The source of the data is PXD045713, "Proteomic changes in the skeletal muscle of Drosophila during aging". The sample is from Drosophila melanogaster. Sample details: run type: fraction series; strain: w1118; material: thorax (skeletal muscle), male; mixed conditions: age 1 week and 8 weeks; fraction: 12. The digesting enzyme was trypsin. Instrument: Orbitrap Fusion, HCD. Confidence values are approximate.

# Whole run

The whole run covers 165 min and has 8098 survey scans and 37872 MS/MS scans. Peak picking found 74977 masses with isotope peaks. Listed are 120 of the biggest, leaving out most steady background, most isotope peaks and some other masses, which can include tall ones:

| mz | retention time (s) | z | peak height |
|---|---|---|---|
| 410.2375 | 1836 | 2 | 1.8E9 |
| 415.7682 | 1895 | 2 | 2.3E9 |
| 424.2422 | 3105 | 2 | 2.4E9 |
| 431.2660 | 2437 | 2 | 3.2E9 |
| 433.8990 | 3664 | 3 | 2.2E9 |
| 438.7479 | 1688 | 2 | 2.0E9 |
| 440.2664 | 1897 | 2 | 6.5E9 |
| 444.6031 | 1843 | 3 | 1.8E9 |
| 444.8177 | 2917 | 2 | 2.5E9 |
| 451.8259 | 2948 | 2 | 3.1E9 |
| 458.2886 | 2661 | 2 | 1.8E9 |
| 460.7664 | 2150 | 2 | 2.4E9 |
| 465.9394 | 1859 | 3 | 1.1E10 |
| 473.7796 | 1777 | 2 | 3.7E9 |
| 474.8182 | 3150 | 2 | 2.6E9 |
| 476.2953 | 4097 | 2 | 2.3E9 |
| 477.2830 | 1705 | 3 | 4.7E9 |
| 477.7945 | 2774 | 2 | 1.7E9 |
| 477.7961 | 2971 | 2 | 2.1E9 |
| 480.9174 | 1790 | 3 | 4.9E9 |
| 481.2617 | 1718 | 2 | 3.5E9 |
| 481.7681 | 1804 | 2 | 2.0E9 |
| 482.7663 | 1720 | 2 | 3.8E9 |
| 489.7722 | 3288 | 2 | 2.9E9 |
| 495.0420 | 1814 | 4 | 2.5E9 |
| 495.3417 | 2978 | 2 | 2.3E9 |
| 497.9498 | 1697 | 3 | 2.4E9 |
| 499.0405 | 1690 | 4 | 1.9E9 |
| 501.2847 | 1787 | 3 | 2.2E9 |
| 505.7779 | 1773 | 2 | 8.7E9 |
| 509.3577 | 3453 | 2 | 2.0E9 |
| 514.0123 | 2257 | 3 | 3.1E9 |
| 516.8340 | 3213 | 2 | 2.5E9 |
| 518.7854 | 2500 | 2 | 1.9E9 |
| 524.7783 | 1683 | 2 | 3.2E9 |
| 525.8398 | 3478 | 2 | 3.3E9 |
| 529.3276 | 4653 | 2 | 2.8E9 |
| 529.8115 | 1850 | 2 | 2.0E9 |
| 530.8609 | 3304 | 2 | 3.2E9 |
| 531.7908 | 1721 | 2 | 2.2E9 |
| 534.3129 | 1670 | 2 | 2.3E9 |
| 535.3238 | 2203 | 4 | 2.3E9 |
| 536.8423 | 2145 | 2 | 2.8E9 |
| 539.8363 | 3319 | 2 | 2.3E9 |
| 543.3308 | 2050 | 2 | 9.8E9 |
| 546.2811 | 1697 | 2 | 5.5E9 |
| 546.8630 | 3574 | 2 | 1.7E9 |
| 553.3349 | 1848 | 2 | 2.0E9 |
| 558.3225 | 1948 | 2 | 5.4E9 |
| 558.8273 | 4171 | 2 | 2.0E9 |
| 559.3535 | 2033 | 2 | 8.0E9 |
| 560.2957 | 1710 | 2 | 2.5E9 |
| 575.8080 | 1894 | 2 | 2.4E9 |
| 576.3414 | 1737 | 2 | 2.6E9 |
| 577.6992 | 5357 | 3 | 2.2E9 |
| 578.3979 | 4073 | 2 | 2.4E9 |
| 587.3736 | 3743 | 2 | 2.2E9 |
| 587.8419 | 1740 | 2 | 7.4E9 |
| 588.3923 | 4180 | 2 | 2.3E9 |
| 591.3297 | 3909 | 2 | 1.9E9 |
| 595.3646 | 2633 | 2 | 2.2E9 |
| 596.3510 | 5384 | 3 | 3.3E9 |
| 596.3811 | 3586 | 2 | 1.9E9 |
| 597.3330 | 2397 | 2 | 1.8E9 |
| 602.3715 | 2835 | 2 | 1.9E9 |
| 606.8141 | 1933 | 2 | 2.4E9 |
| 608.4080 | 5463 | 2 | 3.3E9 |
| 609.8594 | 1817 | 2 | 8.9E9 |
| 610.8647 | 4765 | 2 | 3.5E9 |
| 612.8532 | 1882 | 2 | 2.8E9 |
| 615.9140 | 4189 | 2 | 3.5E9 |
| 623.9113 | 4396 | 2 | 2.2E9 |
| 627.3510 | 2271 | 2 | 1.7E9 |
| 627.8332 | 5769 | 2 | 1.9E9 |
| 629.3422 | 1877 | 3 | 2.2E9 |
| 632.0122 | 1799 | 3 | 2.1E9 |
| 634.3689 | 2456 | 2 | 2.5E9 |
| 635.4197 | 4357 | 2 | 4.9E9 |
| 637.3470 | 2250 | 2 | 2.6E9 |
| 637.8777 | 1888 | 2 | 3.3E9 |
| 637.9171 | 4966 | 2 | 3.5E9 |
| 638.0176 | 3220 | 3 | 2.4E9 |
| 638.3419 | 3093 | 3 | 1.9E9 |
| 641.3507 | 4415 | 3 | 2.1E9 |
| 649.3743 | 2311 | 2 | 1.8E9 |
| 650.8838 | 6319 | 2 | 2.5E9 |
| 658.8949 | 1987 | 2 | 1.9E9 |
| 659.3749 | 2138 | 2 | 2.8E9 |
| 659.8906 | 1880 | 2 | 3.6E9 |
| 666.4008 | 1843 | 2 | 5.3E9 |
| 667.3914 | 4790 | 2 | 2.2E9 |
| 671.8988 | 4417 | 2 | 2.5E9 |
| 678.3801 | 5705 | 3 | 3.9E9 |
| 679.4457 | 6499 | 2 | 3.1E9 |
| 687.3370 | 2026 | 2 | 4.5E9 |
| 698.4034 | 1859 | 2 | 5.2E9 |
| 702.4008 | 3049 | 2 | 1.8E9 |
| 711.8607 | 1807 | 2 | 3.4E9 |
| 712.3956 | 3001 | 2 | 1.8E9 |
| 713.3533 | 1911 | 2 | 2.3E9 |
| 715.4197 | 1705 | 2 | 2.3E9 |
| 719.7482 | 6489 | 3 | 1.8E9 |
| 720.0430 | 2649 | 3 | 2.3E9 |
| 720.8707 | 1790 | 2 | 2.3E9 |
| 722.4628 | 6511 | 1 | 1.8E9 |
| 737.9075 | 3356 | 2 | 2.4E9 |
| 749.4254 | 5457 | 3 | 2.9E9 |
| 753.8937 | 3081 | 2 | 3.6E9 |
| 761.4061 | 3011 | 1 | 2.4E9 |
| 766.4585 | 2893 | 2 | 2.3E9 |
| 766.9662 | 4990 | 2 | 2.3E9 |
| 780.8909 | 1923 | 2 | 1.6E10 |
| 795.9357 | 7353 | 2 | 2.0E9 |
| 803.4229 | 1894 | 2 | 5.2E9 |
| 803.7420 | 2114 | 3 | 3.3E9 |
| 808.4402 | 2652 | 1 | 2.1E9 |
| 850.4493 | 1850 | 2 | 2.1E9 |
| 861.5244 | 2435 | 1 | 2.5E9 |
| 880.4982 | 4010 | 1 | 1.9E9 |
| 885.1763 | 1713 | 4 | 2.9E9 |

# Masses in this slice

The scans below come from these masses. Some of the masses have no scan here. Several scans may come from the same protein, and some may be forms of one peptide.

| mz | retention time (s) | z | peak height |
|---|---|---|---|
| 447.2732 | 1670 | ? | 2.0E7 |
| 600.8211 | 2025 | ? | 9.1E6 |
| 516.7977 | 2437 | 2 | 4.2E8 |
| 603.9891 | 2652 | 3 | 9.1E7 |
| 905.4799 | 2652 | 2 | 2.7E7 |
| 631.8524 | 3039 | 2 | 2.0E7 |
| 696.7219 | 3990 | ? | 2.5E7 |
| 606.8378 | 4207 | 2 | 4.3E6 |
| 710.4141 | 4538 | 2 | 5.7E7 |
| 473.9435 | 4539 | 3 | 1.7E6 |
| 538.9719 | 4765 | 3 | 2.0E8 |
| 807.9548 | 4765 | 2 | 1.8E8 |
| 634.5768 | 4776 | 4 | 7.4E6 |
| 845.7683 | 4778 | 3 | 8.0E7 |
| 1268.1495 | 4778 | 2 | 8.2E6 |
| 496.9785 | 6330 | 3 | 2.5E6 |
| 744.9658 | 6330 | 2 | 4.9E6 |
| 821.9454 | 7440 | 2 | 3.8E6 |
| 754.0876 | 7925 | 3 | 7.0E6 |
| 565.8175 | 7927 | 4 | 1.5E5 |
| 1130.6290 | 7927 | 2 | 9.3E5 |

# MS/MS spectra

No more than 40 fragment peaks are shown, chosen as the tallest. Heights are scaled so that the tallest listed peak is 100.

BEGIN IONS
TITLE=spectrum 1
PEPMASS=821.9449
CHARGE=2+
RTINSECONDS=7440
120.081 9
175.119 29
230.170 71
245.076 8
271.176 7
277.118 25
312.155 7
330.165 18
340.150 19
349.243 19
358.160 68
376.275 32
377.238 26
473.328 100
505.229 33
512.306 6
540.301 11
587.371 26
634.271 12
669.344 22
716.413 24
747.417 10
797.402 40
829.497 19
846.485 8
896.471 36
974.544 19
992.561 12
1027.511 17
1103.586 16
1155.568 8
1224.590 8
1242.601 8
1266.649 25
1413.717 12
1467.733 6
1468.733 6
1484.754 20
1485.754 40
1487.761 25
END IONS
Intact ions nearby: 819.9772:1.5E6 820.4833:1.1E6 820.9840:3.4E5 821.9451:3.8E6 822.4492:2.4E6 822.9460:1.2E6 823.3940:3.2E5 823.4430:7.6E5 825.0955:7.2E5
Fragment assignments: 175.119 = y1 +R; 747.417 = y6; 846.485 = y7 +V; 974.544 = y8 +Q; 1103.586 = y9 +E; 1266.649 = y10 +Y; 377.238 = b1 +[+229.1629]-F; 540.301 = b2 +Y; 669.344 = b3 +E; 797.402 = b4 +Q; 896.471 = b5 +V; 1027.511 = b6 +M; 1155.568 = b7 +Q; 1242.601 = b8 +S; 271.176 = y2-NH3; 1224.590 = b8-H2O; 349.243 = a1; 512.306 = a2; 120.081 = immonium F; 230.170 = cleaved tag
Candidate: [+229.1629]-FYEQVMQSILR
How sure: 99%

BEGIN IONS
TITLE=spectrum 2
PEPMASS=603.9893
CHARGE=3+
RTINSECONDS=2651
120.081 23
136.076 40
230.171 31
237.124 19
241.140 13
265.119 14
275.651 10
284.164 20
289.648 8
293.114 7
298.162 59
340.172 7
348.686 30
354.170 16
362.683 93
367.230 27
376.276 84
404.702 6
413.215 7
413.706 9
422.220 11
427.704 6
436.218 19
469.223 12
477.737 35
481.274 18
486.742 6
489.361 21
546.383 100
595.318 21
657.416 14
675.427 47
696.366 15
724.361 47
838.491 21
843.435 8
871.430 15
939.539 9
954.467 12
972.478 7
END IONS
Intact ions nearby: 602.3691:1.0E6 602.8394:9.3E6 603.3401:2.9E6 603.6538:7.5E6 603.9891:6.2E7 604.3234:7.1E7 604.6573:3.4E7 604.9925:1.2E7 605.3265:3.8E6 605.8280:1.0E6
Fragment assignments: 376.276 = y1 +K[+229.1629]; 489.361 = y2 +I; 546.383 = y3 +G; 675.427 = y4 +E; 838.491 = y5 +Y; 939.539 = y6 +T; 367.230 = b1 +[+229.1629]-H; 481.274 = b2 +N; 241.140 = b2++; 595.318 = b3 +N; 298.162 = b3++; 724.361 = b4 +E; 362.683 = b4++; 871.430 = b5 +F; 436.218 = b5++; 972.478 = b6 +T; 486.742 = b6++; 657.416 = y4-H2O; 289.648 = b3-NH3++; 354.170 = b4-NH3++; 427.704 = b5-NH3++; 954.467 = b6-H2O; 477.737 = b6-H2O++; 696.366 = a4; 843.435 = a5; 237.124 = TY-CO internal; 265.119 = TY internal; 293.114 = YE internal; 120.081 = immonium F; 136.076 = immonium Y; 230.171 = cleaved tag
Candidate: [+229.1629]-HNNEFTYEGIK[+229.1629]
How sure: 99%

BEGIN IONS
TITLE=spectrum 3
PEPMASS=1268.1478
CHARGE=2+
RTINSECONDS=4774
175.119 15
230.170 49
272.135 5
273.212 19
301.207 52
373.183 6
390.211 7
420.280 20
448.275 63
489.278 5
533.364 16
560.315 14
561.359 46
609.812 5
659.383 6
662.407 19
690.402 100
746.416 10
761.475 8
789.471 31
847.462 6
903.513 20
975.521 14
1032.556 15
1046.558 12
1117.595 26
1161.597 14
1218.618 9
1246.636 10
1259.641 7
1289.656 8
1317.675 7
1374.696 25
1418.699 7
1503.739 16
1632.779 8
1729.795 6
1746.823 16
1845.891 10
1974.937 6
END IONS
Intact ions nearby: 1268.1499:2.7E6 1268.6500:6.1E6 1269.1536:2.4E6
Fragment assignments: 175.119 = y1 +R; 390.211 = y3 +TN; 489.278 = y4 +V; 560.315 = y5 +A; 659.383 = y6 +V; 746.416 = y7 +S; 847.462 = y8 +T; 975.521 = y10 +GA; 1046.558 = y11 +A; 1117.595 = y12 +A; 1246.636 = y13 +E; 1317.675 = y14 +A; 1374.696 = y15 +G; 1503.739 = y16 +E; 1632.779 = y17 +E; 1746.823 = y18 +N; 1845.891 = y19 +V; 1974.937 = y20 +E; 301.207 = b1 +[+229.1629]-A; 448.275 = b2 +F; 561.359 = b3 +L; 690.402 = b4 +E; 789.471 = b5 +V; 903.513 = b6 +N; 1032.556 = b7 +E; 1161.597 = b8 +E; 1218.618 = b9 +G; 1289.656 = b10 +A; 1418.699 = b11 +E; 272.135 = y2-NH3; 373.183 = y3-NH3; 1729.795 = y18-NH3; 273.212 = a1; 420.280 = a2; 533.364 = a3; 662.407 = a4; 761.475 = a5; 1259.641 = p-NH3++; 230.170 = cleaved tag
Candidate: [+229.1629]-AFLEVNEEGAEAAGATSVAVTNR
How sure: 99%

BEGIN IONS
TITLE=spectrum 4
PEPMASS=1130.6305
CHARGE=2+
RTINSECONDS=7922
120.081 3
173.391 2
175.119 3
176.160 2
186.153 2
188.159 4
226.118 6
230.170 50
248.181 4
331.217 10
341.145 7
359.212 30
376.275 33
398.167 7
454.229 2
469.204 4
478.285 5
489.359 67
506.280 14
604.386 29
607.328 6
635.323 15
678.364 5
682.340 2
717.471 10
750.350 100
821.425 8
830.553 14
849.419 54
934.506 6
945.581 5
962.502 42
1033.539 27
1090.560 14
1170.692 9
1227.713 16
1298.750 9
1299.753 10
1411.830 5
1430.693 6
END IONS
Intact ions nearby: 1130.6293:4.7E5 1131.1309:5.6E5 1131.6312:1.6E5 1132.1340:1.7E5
Fragment assignments: 376.275 = y1 +K[+229.1629]; 489.359 = y2 +L; 604.386 = y3 +D; 717.471 = y4 +I; 830.553 = y5 +L; 945.581 = y6 +D; 1170.692 = y8 +PQ; 1227.713 = y9 +G; 1298.750 = y10 +A; 1411.830 = y11 +L; 359.212 = b1 +[+229.1629]-E; 506.280 = b2 +F; 635.323 = b3 +E; 750.350 = b4 +D; 849.419 = b5 +V; 962.502 = b6 +L; 1033.539 = b7 +A; 1090.560 = b8 +G; 1430.693 = b11 +PQD; 331.217 = a1; 478.285 = a2; 607.328 = a3; 821.425 = a5; 934.506 = a6; 226.118 = PQ internal; 341.145 = PQD internal; 398.167 = GPQD internal; 454.229 = PQDL internal; 682.340 = PQDLID internal; 120.081 = immonium F; 230.170 = cleaved tag; 1299.753 = y10 13C
Candidate: [+229.1629]-EFEDVLAGPQDLIDLK[+229.1629]
How sure: 99%

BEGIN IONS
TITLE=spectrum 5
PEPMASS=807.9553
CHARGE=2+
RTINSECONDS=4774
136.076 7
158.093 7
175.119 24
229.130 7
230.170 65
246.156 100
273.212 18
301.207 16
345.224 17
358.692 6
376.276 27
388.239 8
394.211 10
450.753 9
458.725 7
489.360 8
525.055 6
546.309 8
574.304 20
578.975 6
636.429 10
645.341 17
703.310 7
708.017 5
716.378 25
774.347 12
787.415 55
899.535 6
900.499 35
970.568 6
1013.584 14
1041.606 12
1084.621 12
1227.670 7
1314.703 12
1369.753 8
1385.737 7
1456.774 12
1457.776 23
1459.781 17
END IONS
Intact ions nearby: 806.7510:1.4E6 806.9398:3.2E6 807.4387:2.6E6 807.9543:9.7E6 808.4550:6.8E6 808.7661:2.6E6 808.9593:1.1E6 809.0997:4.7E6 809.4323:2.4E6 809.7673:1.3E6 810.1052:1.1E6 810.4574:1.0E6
Fragment assignments: 175.119 = y1 +R; 246.156 = y2 +A; 899.535 = y9; 970.568 = y10 +A; 1041.606 = y11 +A; 1227.670 = y13 +GE; 1314.703 = y14 +S; 301.207 = b1 +[+229.1629]-A; 388.239 = b2 +S; 574.304 = b4 +GE; 645.341 = b5 +A; 716.378 = b6 +A; 787.415 = b7 +A; 900.499 = b8 +I; 1013.584 = b9 +I; 1084.621 = b10 +A; 1369.753 = b13 +VAD; 158.093 = y1-NH3; 229.130 = y2-NH3; 273.212 = a1; 546.309 = a4; 230.170 = cleaved tag
Candidate: [+229.1629]-ASGEAAAIIAVADAR
How sure: 99%

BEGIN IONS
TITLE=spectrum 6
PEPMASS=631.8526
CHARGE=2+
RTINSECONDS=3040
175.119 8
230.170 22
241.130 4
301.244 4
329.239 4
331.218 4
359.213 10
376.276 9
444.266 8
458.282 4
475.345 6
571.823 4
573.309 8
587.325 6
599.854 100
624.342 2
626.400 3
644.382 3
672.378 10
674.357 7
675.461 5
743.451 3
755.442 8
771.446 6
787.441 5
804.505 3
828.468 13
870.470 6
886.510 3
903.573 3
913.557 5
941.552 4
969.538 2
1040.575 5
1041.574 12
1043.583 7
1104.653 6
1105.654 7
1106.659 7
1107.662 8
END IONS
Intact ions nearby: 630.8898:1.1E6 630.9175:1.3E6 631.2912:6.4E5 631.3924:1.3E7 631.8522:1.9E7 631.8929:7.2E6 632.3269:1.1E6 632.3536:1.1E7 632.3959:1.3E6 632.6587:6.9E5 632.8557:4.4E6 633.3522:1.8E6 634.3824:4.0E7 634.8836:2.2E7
Fragment assignments: 175.119 = y1 +R; 329.239 = b1 +[+229.1629]-V; 444.266 = b2 +D; 573.309 = b3 +E; 672.378 = b4 +V; 771.446 = b5 +V; 828.468 = b6 +G; 941.552 = b7 +I; 626.400 = y6-CH4SO; 755.442 = y7-CH4SO; 870.470 = y8-CH4SO; 301.244 = a1; 644.382 = a4; 743.451 = a5; 913.557 = a7; 599.854 = p-CH4SO++; 230.170 = cleaved tag
Candidate: [+229.1629]-VDEVVGIM[+15.9949]R
How sure: 99%
Probably mixed in: [+229.1629]-EVESIVK[+229.1629] (2+, m/z 631.39): 376.276 = y1; 458.282 = b2; 475.345 = y2; 587.325 = b3; 674.357 = b4; 675.461 = y4; 787.441 = b5; 804.505 = y5; 886.510 = b6; 903.573 = y6

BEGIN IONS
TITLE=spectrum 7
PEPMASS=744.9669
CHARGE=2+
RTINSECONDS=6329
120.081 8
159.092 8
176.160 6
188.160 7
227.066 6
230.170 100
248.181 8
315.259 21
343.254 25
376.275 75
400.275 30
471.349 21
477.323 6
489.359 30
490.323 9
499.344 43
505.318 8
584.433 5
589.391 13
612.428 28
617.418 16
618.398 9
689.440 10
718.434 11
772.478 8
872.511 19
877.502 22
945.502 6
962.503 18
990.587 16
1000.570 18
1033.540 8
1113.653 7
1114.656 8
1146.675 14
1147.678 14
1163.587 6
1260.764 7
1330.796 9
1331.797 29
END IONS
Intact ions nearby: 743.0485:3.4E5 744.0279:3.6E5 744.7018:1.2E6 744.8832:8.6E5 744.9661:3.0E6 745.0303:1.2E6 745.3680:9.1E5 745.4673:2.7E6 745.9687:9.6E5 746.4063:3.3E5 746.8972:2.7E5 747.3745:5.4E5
Fragment assignments: 376.275 = y1 +K[+229.1629]; 489.359 = y2 +I; 617.418 = y3 +Q; 877.502 = y5 +ME; 990.587 = y6 +I; 1146.675 = y8 +GV; 343.254 = b1 +[+229.1629]-L; 400.275 = b2 +G; 499.344 = b3 +V; 612.428 = b4 +I; 872.511 = b6 +ME; 1000.570 = b7 +Q; 1113.653 = b8 +I; 315.259 = a1; 471.349 = a3; 584.433 = a4; 230.170 = cleaved tag; 1114.656 = b8 13C; 1147.678 = y8 13C
Candidate: [+229.1629]-LGVIMEQIK[+229.1629]
How sure: 99%

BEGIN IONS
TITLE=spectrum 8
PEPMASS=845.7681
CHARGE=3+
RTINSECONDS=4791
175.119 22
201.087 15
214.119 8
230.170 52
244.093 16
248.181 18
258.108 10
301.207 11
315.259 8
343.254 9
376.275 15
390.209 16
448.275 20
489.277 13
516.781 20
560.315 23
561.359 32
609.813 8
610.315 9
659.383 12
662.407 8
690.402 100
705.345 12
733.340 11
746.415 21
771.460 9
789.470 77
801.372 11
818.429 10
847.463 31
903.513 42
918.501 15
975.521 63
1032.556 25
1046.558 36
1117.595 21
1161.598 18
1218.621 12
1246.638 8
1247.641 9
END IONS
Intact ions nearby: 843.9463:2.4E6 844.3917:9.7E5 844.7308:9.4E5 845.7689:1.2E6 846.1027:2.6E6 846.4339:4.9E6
The same neutral mass as scan 3, in a different charge state and at about the same time. Recurring here: scan 3's y5, y6, y7, y8, y10, y11, y12 and y13.
Fragment assignments: 175.119 = y1 +R; 390.209 = y3 +TN; 489.277 = y4 +V; 560.315 = y5 +A; 659.383 = y6 +V; 746.415 = y7 +S; 847.463 = y8 +T; 918.501 = y9 +A; 975.521 = y10 +G; 1046.558 = y11 +A; 1117.595 = y12 +A; 1246.638 = y13 +E; 301.207 = b1 +[+229.1629]-A; 448.275 = b2 +F; 561.359 = b3 +L; 690.402 = b4 +E; 789.470 = b5 +V; 903.513 = b6 +N; 1032.556 = b7 +E; 1161.598 = b8 +E; 1218.621 = b9 +G; 771.460 = b5-H2O; 662.407 = a4; 201.087 = AE internal; 214.119 = VN internal; 244.093 = NE internal; 258.108 = EGA internal; 230.170 = cleaved tag; 1247.641 = y13 13C
Candidate: [+229.1629]-AFLEVNEEGAEAAGATSVAVTNR
How sure: 99%

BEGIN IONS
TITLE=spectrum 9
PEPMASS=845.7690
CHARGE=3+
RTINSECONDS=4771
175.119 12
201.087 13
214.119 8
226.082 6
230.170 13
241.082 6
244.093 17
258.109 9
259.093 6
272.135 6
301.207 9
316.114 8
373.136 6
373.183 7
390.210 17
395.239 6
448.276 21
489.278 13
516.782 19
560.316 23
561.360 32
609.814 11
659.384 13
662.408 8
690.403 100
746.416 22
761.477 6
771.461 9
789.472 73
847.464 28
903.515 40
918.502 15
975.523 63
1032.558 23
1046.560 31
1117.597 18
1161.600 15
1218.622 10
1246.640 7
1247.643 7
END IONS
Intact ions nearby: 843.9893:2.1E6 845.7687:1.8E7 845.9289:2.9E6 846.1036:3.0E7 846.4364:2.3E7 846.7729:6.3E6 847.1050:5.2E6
The same precursor as scan 8 and at about the same time. Shared peaks include scan 8's y6, y7, y8, y9, y10, y11, y12 and y13.
Fragment assignments: 175.119 = y1 +R; 390.210 = y3 +TN; 489.278 = y4 +V; 560.316 = y5 +A; 659.384 = y6 +V; 746.416 = y7 +S; 847.464 = y8 +T; 918.502 = y9 +A; 975.523 = y10 +G; 1046.560 = y11 +A; 1117.597 = y12 +A; 1246.640 = y13 +E; 301.207 = b1 +[+229.1629]-A; 448.276 = b2 +F; 561.360 = b3 +L; 690.403 = b4 +E; 789.472 = b5 +V; 903.515 = b6 +N; 1032.558 = b7 +E; 1161.600 = b8 +E; 1218.622 = b9 +G; 272.135 = y2-NH3; 373.183 = y3-NH3; 771.461 = b5-H2O; 662.408 = a4; 761.477 = a5; 201.087 = AE internal; 214.119 = VN internal; 226.082 = NE-H2O internal; 241.082 = EE-H2O internal; 244.093 = NE internal; 258.109 = EGA internal; 259.093 = EE internal; 316.114 = EEG internal; 373.136 = NEE internal; 230.170 = cleaved tag; 1247.643 = y13 13C
Candidate: [+229.1629]-AFLEVNEEGAEAAGATSVAVTNR
How sure: 99%

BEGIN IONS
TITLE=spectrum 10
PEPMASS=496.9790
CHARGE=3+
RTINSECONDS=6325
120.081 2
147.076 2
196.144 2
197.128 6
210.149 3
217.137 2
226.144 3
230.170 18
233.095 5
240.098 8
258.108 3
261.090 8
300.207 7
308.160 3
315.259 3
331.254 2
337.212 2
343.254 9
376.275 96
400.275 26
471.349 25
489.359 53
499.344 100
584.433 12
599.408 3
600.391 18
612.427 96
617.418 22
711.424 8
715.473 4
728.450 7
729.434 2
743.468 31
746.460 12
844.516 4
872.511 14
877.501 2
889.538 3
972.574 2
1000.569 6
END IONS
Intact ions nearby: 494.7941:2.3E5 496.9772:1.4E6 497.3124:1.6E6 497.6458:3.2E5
The same neutral mass as scan 7, at another charge and at about the same time. The peaks in common include that scan's b3, b4, b6, b7, y1, y2, y3 and y5.
Fragment assignments: 376.275 = y1 +K[+229.1629]; 489.359 = y2 +I; 617.418 = y3 +Q; 746.460 = y4 +E; 877.501 = y5 +M; 343.254 = b1 +[+229.1629]-L; 400.275 = b2 +G; 499.344 = b3 +V; 612.427 = b4 +I; 743.468 = b5 +M; 872.511 = b6 +E; 1000.569 = b7 +Q; 599.408 = y3-H2O; 600.391 = y3-NH3; 728.450 = y4-H2O; 729.434 = y4-NH3; 972.574 = y6-H2O; 315.259 = a1; 471.349 = a3; 584.433 = a4; 715.473 = a5; 844.516 = a6; 233.095 = ME-CO internal; 240.098 = EQ-H2O internal; 258.108 = EQ internal; 261.090 = ME internal; 230.170 = cleaved tag
Candidate: [+229.1629]-LGVIMEQIK[+229.1629]
How sure: 99%

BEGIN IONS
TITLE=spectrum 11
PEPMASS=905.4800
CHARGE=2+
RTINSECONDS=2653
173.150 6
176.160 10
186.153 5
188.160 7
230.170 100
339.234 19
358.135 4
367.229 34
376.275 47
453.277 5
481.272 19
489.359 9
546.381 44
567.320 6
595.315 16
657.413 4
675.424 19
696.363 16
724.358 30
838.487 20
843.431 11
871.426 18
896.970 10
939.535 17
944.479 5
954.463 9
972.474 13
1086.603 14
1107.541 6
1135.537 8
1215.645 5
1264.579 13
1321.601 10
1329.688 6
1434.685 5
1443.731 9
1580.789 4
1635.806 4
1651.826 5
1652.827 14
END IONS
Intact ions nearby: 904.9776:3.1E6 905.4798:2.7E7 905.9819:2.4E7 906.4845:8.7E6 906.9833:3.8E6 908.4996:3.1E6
Same neutral mass as scan 2, at another charge and at about the same time. Recurring here: that scan's b5, b6, y1, y2, y3, y4, y5 and y6.
Fragment assignments: 376.275 = y1 +K[+229.1629]; 489.359 = y2 +I; 546.381 = y3 +G; 675.424 = y4 +E; 838.487 = y5 +Y; 939.535 = y6 +T; 1086.603 = y7 +F; 1215.645 = y8 +E; 1329.688 = y9 +N; 1443.731 = y10 +N; 367.229 = b1 +[+229.1629]-H; 481.272 = b2 +N; 595.315 = b3 +N; 724.358 = b4 +E; 871.426 = b5 +F; 972.474 = b6 +T; 1135.537 = b7 +Y; 1264.579 = b8 +E; 1321.601 = b9 +G; 1434.685 = b10 +I; 657.413 = y4-H2O; 954.463 = b6-H2O; 339.234 = a1; 453.277 = a2; 567.320 = a3; 696.363 = a4; 843.431 = a5; 944.479 = a6; 1107.541 = a7; 896.970 = p-NH3++; 358.135 = NNE internal; 230.170 = cleaved tag
Candidate: [+229.1629]-HNNEFTYEGIK[+229.1629]
How sure: 99%

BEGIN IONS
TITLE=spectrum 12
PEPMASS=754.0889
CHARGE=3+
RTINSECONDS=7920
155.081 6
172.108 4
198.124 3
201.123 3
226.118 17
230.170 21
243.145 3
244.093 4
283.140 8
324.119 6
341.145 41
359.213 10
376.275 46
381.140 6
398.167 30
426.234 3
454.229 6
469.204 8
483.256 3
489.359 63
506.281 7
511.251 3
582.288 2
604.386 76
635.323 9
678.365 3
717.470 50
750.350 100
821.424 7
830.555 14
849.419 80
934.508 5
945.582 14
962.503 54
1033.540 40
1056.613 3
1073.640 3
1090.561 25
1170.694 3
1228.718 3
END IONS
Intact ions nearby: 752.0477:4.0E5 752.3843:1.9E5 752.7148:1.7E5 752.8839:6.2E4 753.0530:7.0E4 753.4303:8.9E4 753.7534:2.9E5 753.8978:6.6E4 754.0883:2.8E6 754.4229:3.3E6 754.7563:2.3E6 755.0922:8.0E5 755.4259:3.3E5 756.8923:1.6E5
The same neutral mass as scan 4, in a different charge state and at about the same time. Recurring here: that scan's b8, y1, y2, y3, y4, y5, y6 and y8.
Fragment assignments: 376.275 = y1 +K[+229.1629]; 489.359 = y2 +L; 604.386 = y3 +D; 717.470 = y4 +I; 830.555 = y5 +L; 945.582 = y6 +D; 1073.640 = y7 +Q; 1170.694 = y8 +P; 359.213 = b1 +[+229.1629]-E; 506.281 = b2 +F; 635.323 = b3 +E; 750.350 = b4 +D; 849.419 = b5 +V; 962.503 = b6 +L; 1033.540 = b7 +A; 1090.561 = b8 +G; 1056.613 = y7-NH3; 821.424 = a5; 934.508 = a6; 155.081 = GP internal; 198.124 = PQ-CO internal; 226.118 = PQ internal; 244.093 = QD internal; 283.140 = GPQ internal; 341.145 = PQD internal; 398.167 = GPQD internal; 454.229 = PQDL internal; 230.170 = cleaved tag
Candidate: [+229.1629]-EFEDVLAGPQDLIDLK[+229.1629]
How sure: 99%

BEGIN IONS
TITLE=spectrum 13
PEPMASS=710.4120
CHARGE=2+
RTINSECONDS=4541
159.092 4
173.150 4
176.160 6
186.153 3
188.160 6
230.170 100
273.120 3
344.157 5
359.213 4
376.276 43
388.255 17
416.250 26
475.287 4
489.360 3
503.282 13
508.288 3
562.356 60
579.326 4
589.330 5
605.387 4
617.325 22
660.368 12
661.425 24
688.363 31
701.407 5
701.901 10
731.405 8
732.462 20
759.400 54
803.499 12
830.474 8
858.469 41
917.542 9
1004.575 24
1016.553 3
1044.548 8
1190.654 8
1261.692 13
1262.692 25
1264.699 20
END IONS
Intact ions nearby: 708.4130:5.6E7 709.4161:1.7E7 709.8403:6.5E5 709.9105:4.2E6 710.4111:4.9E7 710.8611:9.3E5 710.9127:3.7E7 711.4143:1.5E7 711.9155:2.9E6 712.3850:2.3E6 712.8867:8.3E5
Fragment assignments: 376.276 = y1 +K[+229.1629]; 562.356 = y2 +W; 661.425 = y3 +V; 732.462 = y4 +A; 803.499 = y5 +A; 917.542 = y6 +N; 1004.575 = y7 +S; 416.250 = b1 +[+229.1629]-W; 503.282 = b2 +S; 617.325 = b3 +N; 688.363 = b4 +A; 759.400 = b5 +A; 858.469 = b6 +V; 1044.548 = b7 +W; 388.255 = a1; 475.287 = a2; 589.330 = a3; 660.368 = a4; 731.405 = a5; 830.474 = a6; 1016.553 = a7; 701.407 = p-H2O++; 701.901 = p-NH3++; 273.120 = SNA internal; 344.157 = SNAA internal; 159.092 = immonium W; 230.170 = cleaved tag
Candidate: [+229.1629]-WSNAAVWK[+229.1629]
How sure: 99%

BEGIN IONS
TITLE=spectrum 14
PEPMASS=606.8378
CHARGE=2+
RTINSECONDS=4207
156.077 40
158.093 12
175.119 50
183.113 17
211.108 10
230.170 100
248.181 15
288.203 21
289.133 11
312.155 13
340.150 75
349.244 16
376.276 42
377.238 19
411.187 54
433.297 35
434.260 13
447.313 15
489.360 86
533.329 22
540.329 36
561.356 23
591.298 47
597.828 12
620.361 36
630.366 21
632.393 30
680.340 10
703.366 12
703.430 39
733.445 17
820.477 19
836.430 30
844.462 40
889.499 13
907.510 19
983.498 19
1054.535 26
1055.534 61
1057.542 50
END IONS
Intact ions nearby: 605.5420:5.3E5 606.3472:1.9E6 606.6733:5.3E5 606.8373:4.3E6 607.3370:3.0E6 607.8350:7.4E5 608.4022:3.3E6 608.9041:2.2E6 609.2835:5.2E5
Fragment assignments: 175.119 = y1 +R; 680.340 = y6; 836.430 = y8 +GV; 377.238 = b1 +[+229.1629]-F; 434.260 = b2 +G; 533.329 = b3 +V; 620.361 = b4 +S; 733.445 = b5 +L; 820.477 = b6 +S; 907.510 = b7 +S; 158.093 = y1-NH3; 289.133 = y2-NH3; 889.499 = b7-H2O; 349.244 = a1; 597.828 = p-H2O++; 230.170 = cleaved tag
Candidate: [+229.1629]-FGVSLSSMR
How sure: 90%

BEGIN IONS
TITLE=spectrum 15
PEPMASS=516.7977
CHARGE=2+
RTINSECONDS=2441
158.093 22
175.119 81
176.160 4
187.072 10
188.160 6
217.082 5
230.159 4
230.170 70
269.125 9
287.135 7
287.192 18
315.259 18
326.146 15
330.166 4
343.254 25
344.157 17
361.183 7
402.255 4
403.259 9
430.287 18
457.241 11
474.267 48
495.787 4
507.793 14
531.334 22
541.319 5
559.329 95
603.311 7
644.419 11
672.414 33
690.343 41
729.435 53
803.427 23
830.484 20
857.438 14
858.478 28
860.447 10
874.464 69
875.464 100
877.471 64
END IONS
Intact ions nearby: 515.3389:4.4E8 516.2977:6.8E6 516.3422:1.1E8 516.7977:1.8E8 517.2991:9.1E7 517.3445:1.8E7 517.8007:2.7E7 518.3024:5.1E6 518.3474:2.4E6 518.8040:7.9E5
Fragment assignments: 175.119 = y1 +R; 361.183 = y3 +GE; 474.267 = y4 +L; 603.311 = y5 +E; 690.343 = y6 +S; 343.254 = b1 +[+229.1629]-L; 430.287 = b2 +S; 559.329 = b3 +E; 672.414 = b4 +L; 729.435 = b5 +G; 858.478 = b6 +E; 158.093 = y1-NH3; 287.135 = y2-NH3; 344.157 = y3-NH3; 457.241 = y4-NH3; 541.319 = b3-H2O; 315.259 = a1; 531.334 = a3; 644.419 = a4; 830.484 = a6; 507.793 = p-H2O++; 187.072 = GE internal; 217.082 = SE internal; 330.166 = SEL internal; 230.170 = cleaved tag
Candidate: [+229.1629]-LSELGER
How sure: 99%

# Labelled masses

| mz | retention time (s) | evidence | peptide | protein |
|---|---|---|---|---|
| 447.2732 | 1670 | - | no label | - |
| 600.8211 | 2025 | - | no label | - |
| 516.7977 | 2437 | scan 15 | [+229.1629]-LSELGER | Syb |
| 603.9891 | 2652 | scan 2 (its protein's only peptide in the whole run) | [+229.1629]-HNNEFTYEGIK[+229.1629] | Cyp6a23 (rests on one peptide) |
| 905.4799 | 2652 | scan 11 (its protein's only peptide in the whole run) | [+229.1629]-HNNEFTYEGIK[+229.1629] | Cyp6a23 (rests on one peptide) |
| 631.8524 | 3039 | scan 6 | [+229.1629]-VDEVVGIM[+15.9949]R | Syb |
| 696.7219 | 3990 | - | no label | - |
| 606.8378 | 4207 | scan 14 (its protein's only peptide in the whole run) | [+229.1629]-FGVSLSSMR | FI07842p (B5RJP0) (rests on one peptide) |
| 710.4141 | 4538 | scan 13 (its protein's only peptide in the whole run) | [+229.1629]-WSNAAVWK[+229.1629] | SPARC (rests on one peptide) |
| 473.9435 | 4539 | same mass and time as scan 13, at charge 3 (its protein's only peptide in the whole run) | [+229.1629]-WSNAAVWK[+229.1629] | SPARC (rests on one peptide) |
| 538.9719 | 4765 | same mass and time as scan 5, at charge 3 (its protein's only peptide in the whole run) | [+229.1629]-ASGEAAAIIAVADAR | Stoml2 (rests on one peptide) |
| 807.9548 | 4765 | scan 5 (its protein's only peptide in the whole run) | [+229.1629]-ASGEAAAIIAVADAR | Stoml2 (rests on one peptide) |
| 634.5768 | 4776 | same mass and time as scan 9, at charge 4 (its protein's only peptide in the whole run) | [+229.1629]-AFLEVNEEGAEAAGATSVAVTNR | Spn42Dd (rests on one peptide) |
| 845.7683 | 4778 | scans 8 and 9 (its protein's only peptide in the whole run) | [+229.1629]-AFLEVNEEGAEAAGATSVAVTNR | Spn42Dd (rests on one peptide) |
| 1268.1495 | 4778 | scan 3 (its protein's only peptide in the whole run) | [+229.1629]-AFLEVNEEGAEAAGATSVAVTNR | Spn42Dd (rests on one peptide) |
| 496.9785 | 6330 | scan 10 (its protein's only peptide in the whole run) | [+229.1629]-LGVIMEQIK[+229.1629] | SD27954p (A8E789) (rests on one peptide) |
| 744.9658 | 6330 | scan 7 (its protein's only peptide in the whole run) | [+229.1629]-LGVIMEQIK[+229.1629] | SD27954p (A8E789) (rests on one peptide) |
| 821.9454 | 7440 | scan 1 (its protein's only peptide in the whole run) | [+229.1629]-FYEQVMQSILR | pelo (rests on one peptide) |
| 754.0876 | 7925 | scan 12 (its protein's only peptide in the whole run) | [+229.1629]-EFEDVLAGPQDLIDLK[+229.1629] | GAPsec (rests on one peptide) |
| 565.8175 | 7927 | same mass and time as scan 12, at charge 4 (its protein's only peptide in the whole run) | [+229.1629]-EFEDVLAGPQDLIDLK[+229.1629] | GAPsec (rests on one peptide) |
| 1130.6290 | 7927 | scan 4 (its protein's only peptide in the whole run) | [+229.1629]-EFEDVLAGPQDLIDLK[+229.1629] | GAPsec (rests on one peptide) |

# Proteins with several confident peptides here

- Scans 6 and 15: 2 peptides of Synaptobrevin (Syb, P18489). These scans cover residues 55-63 and 76-82 of its 152 residues.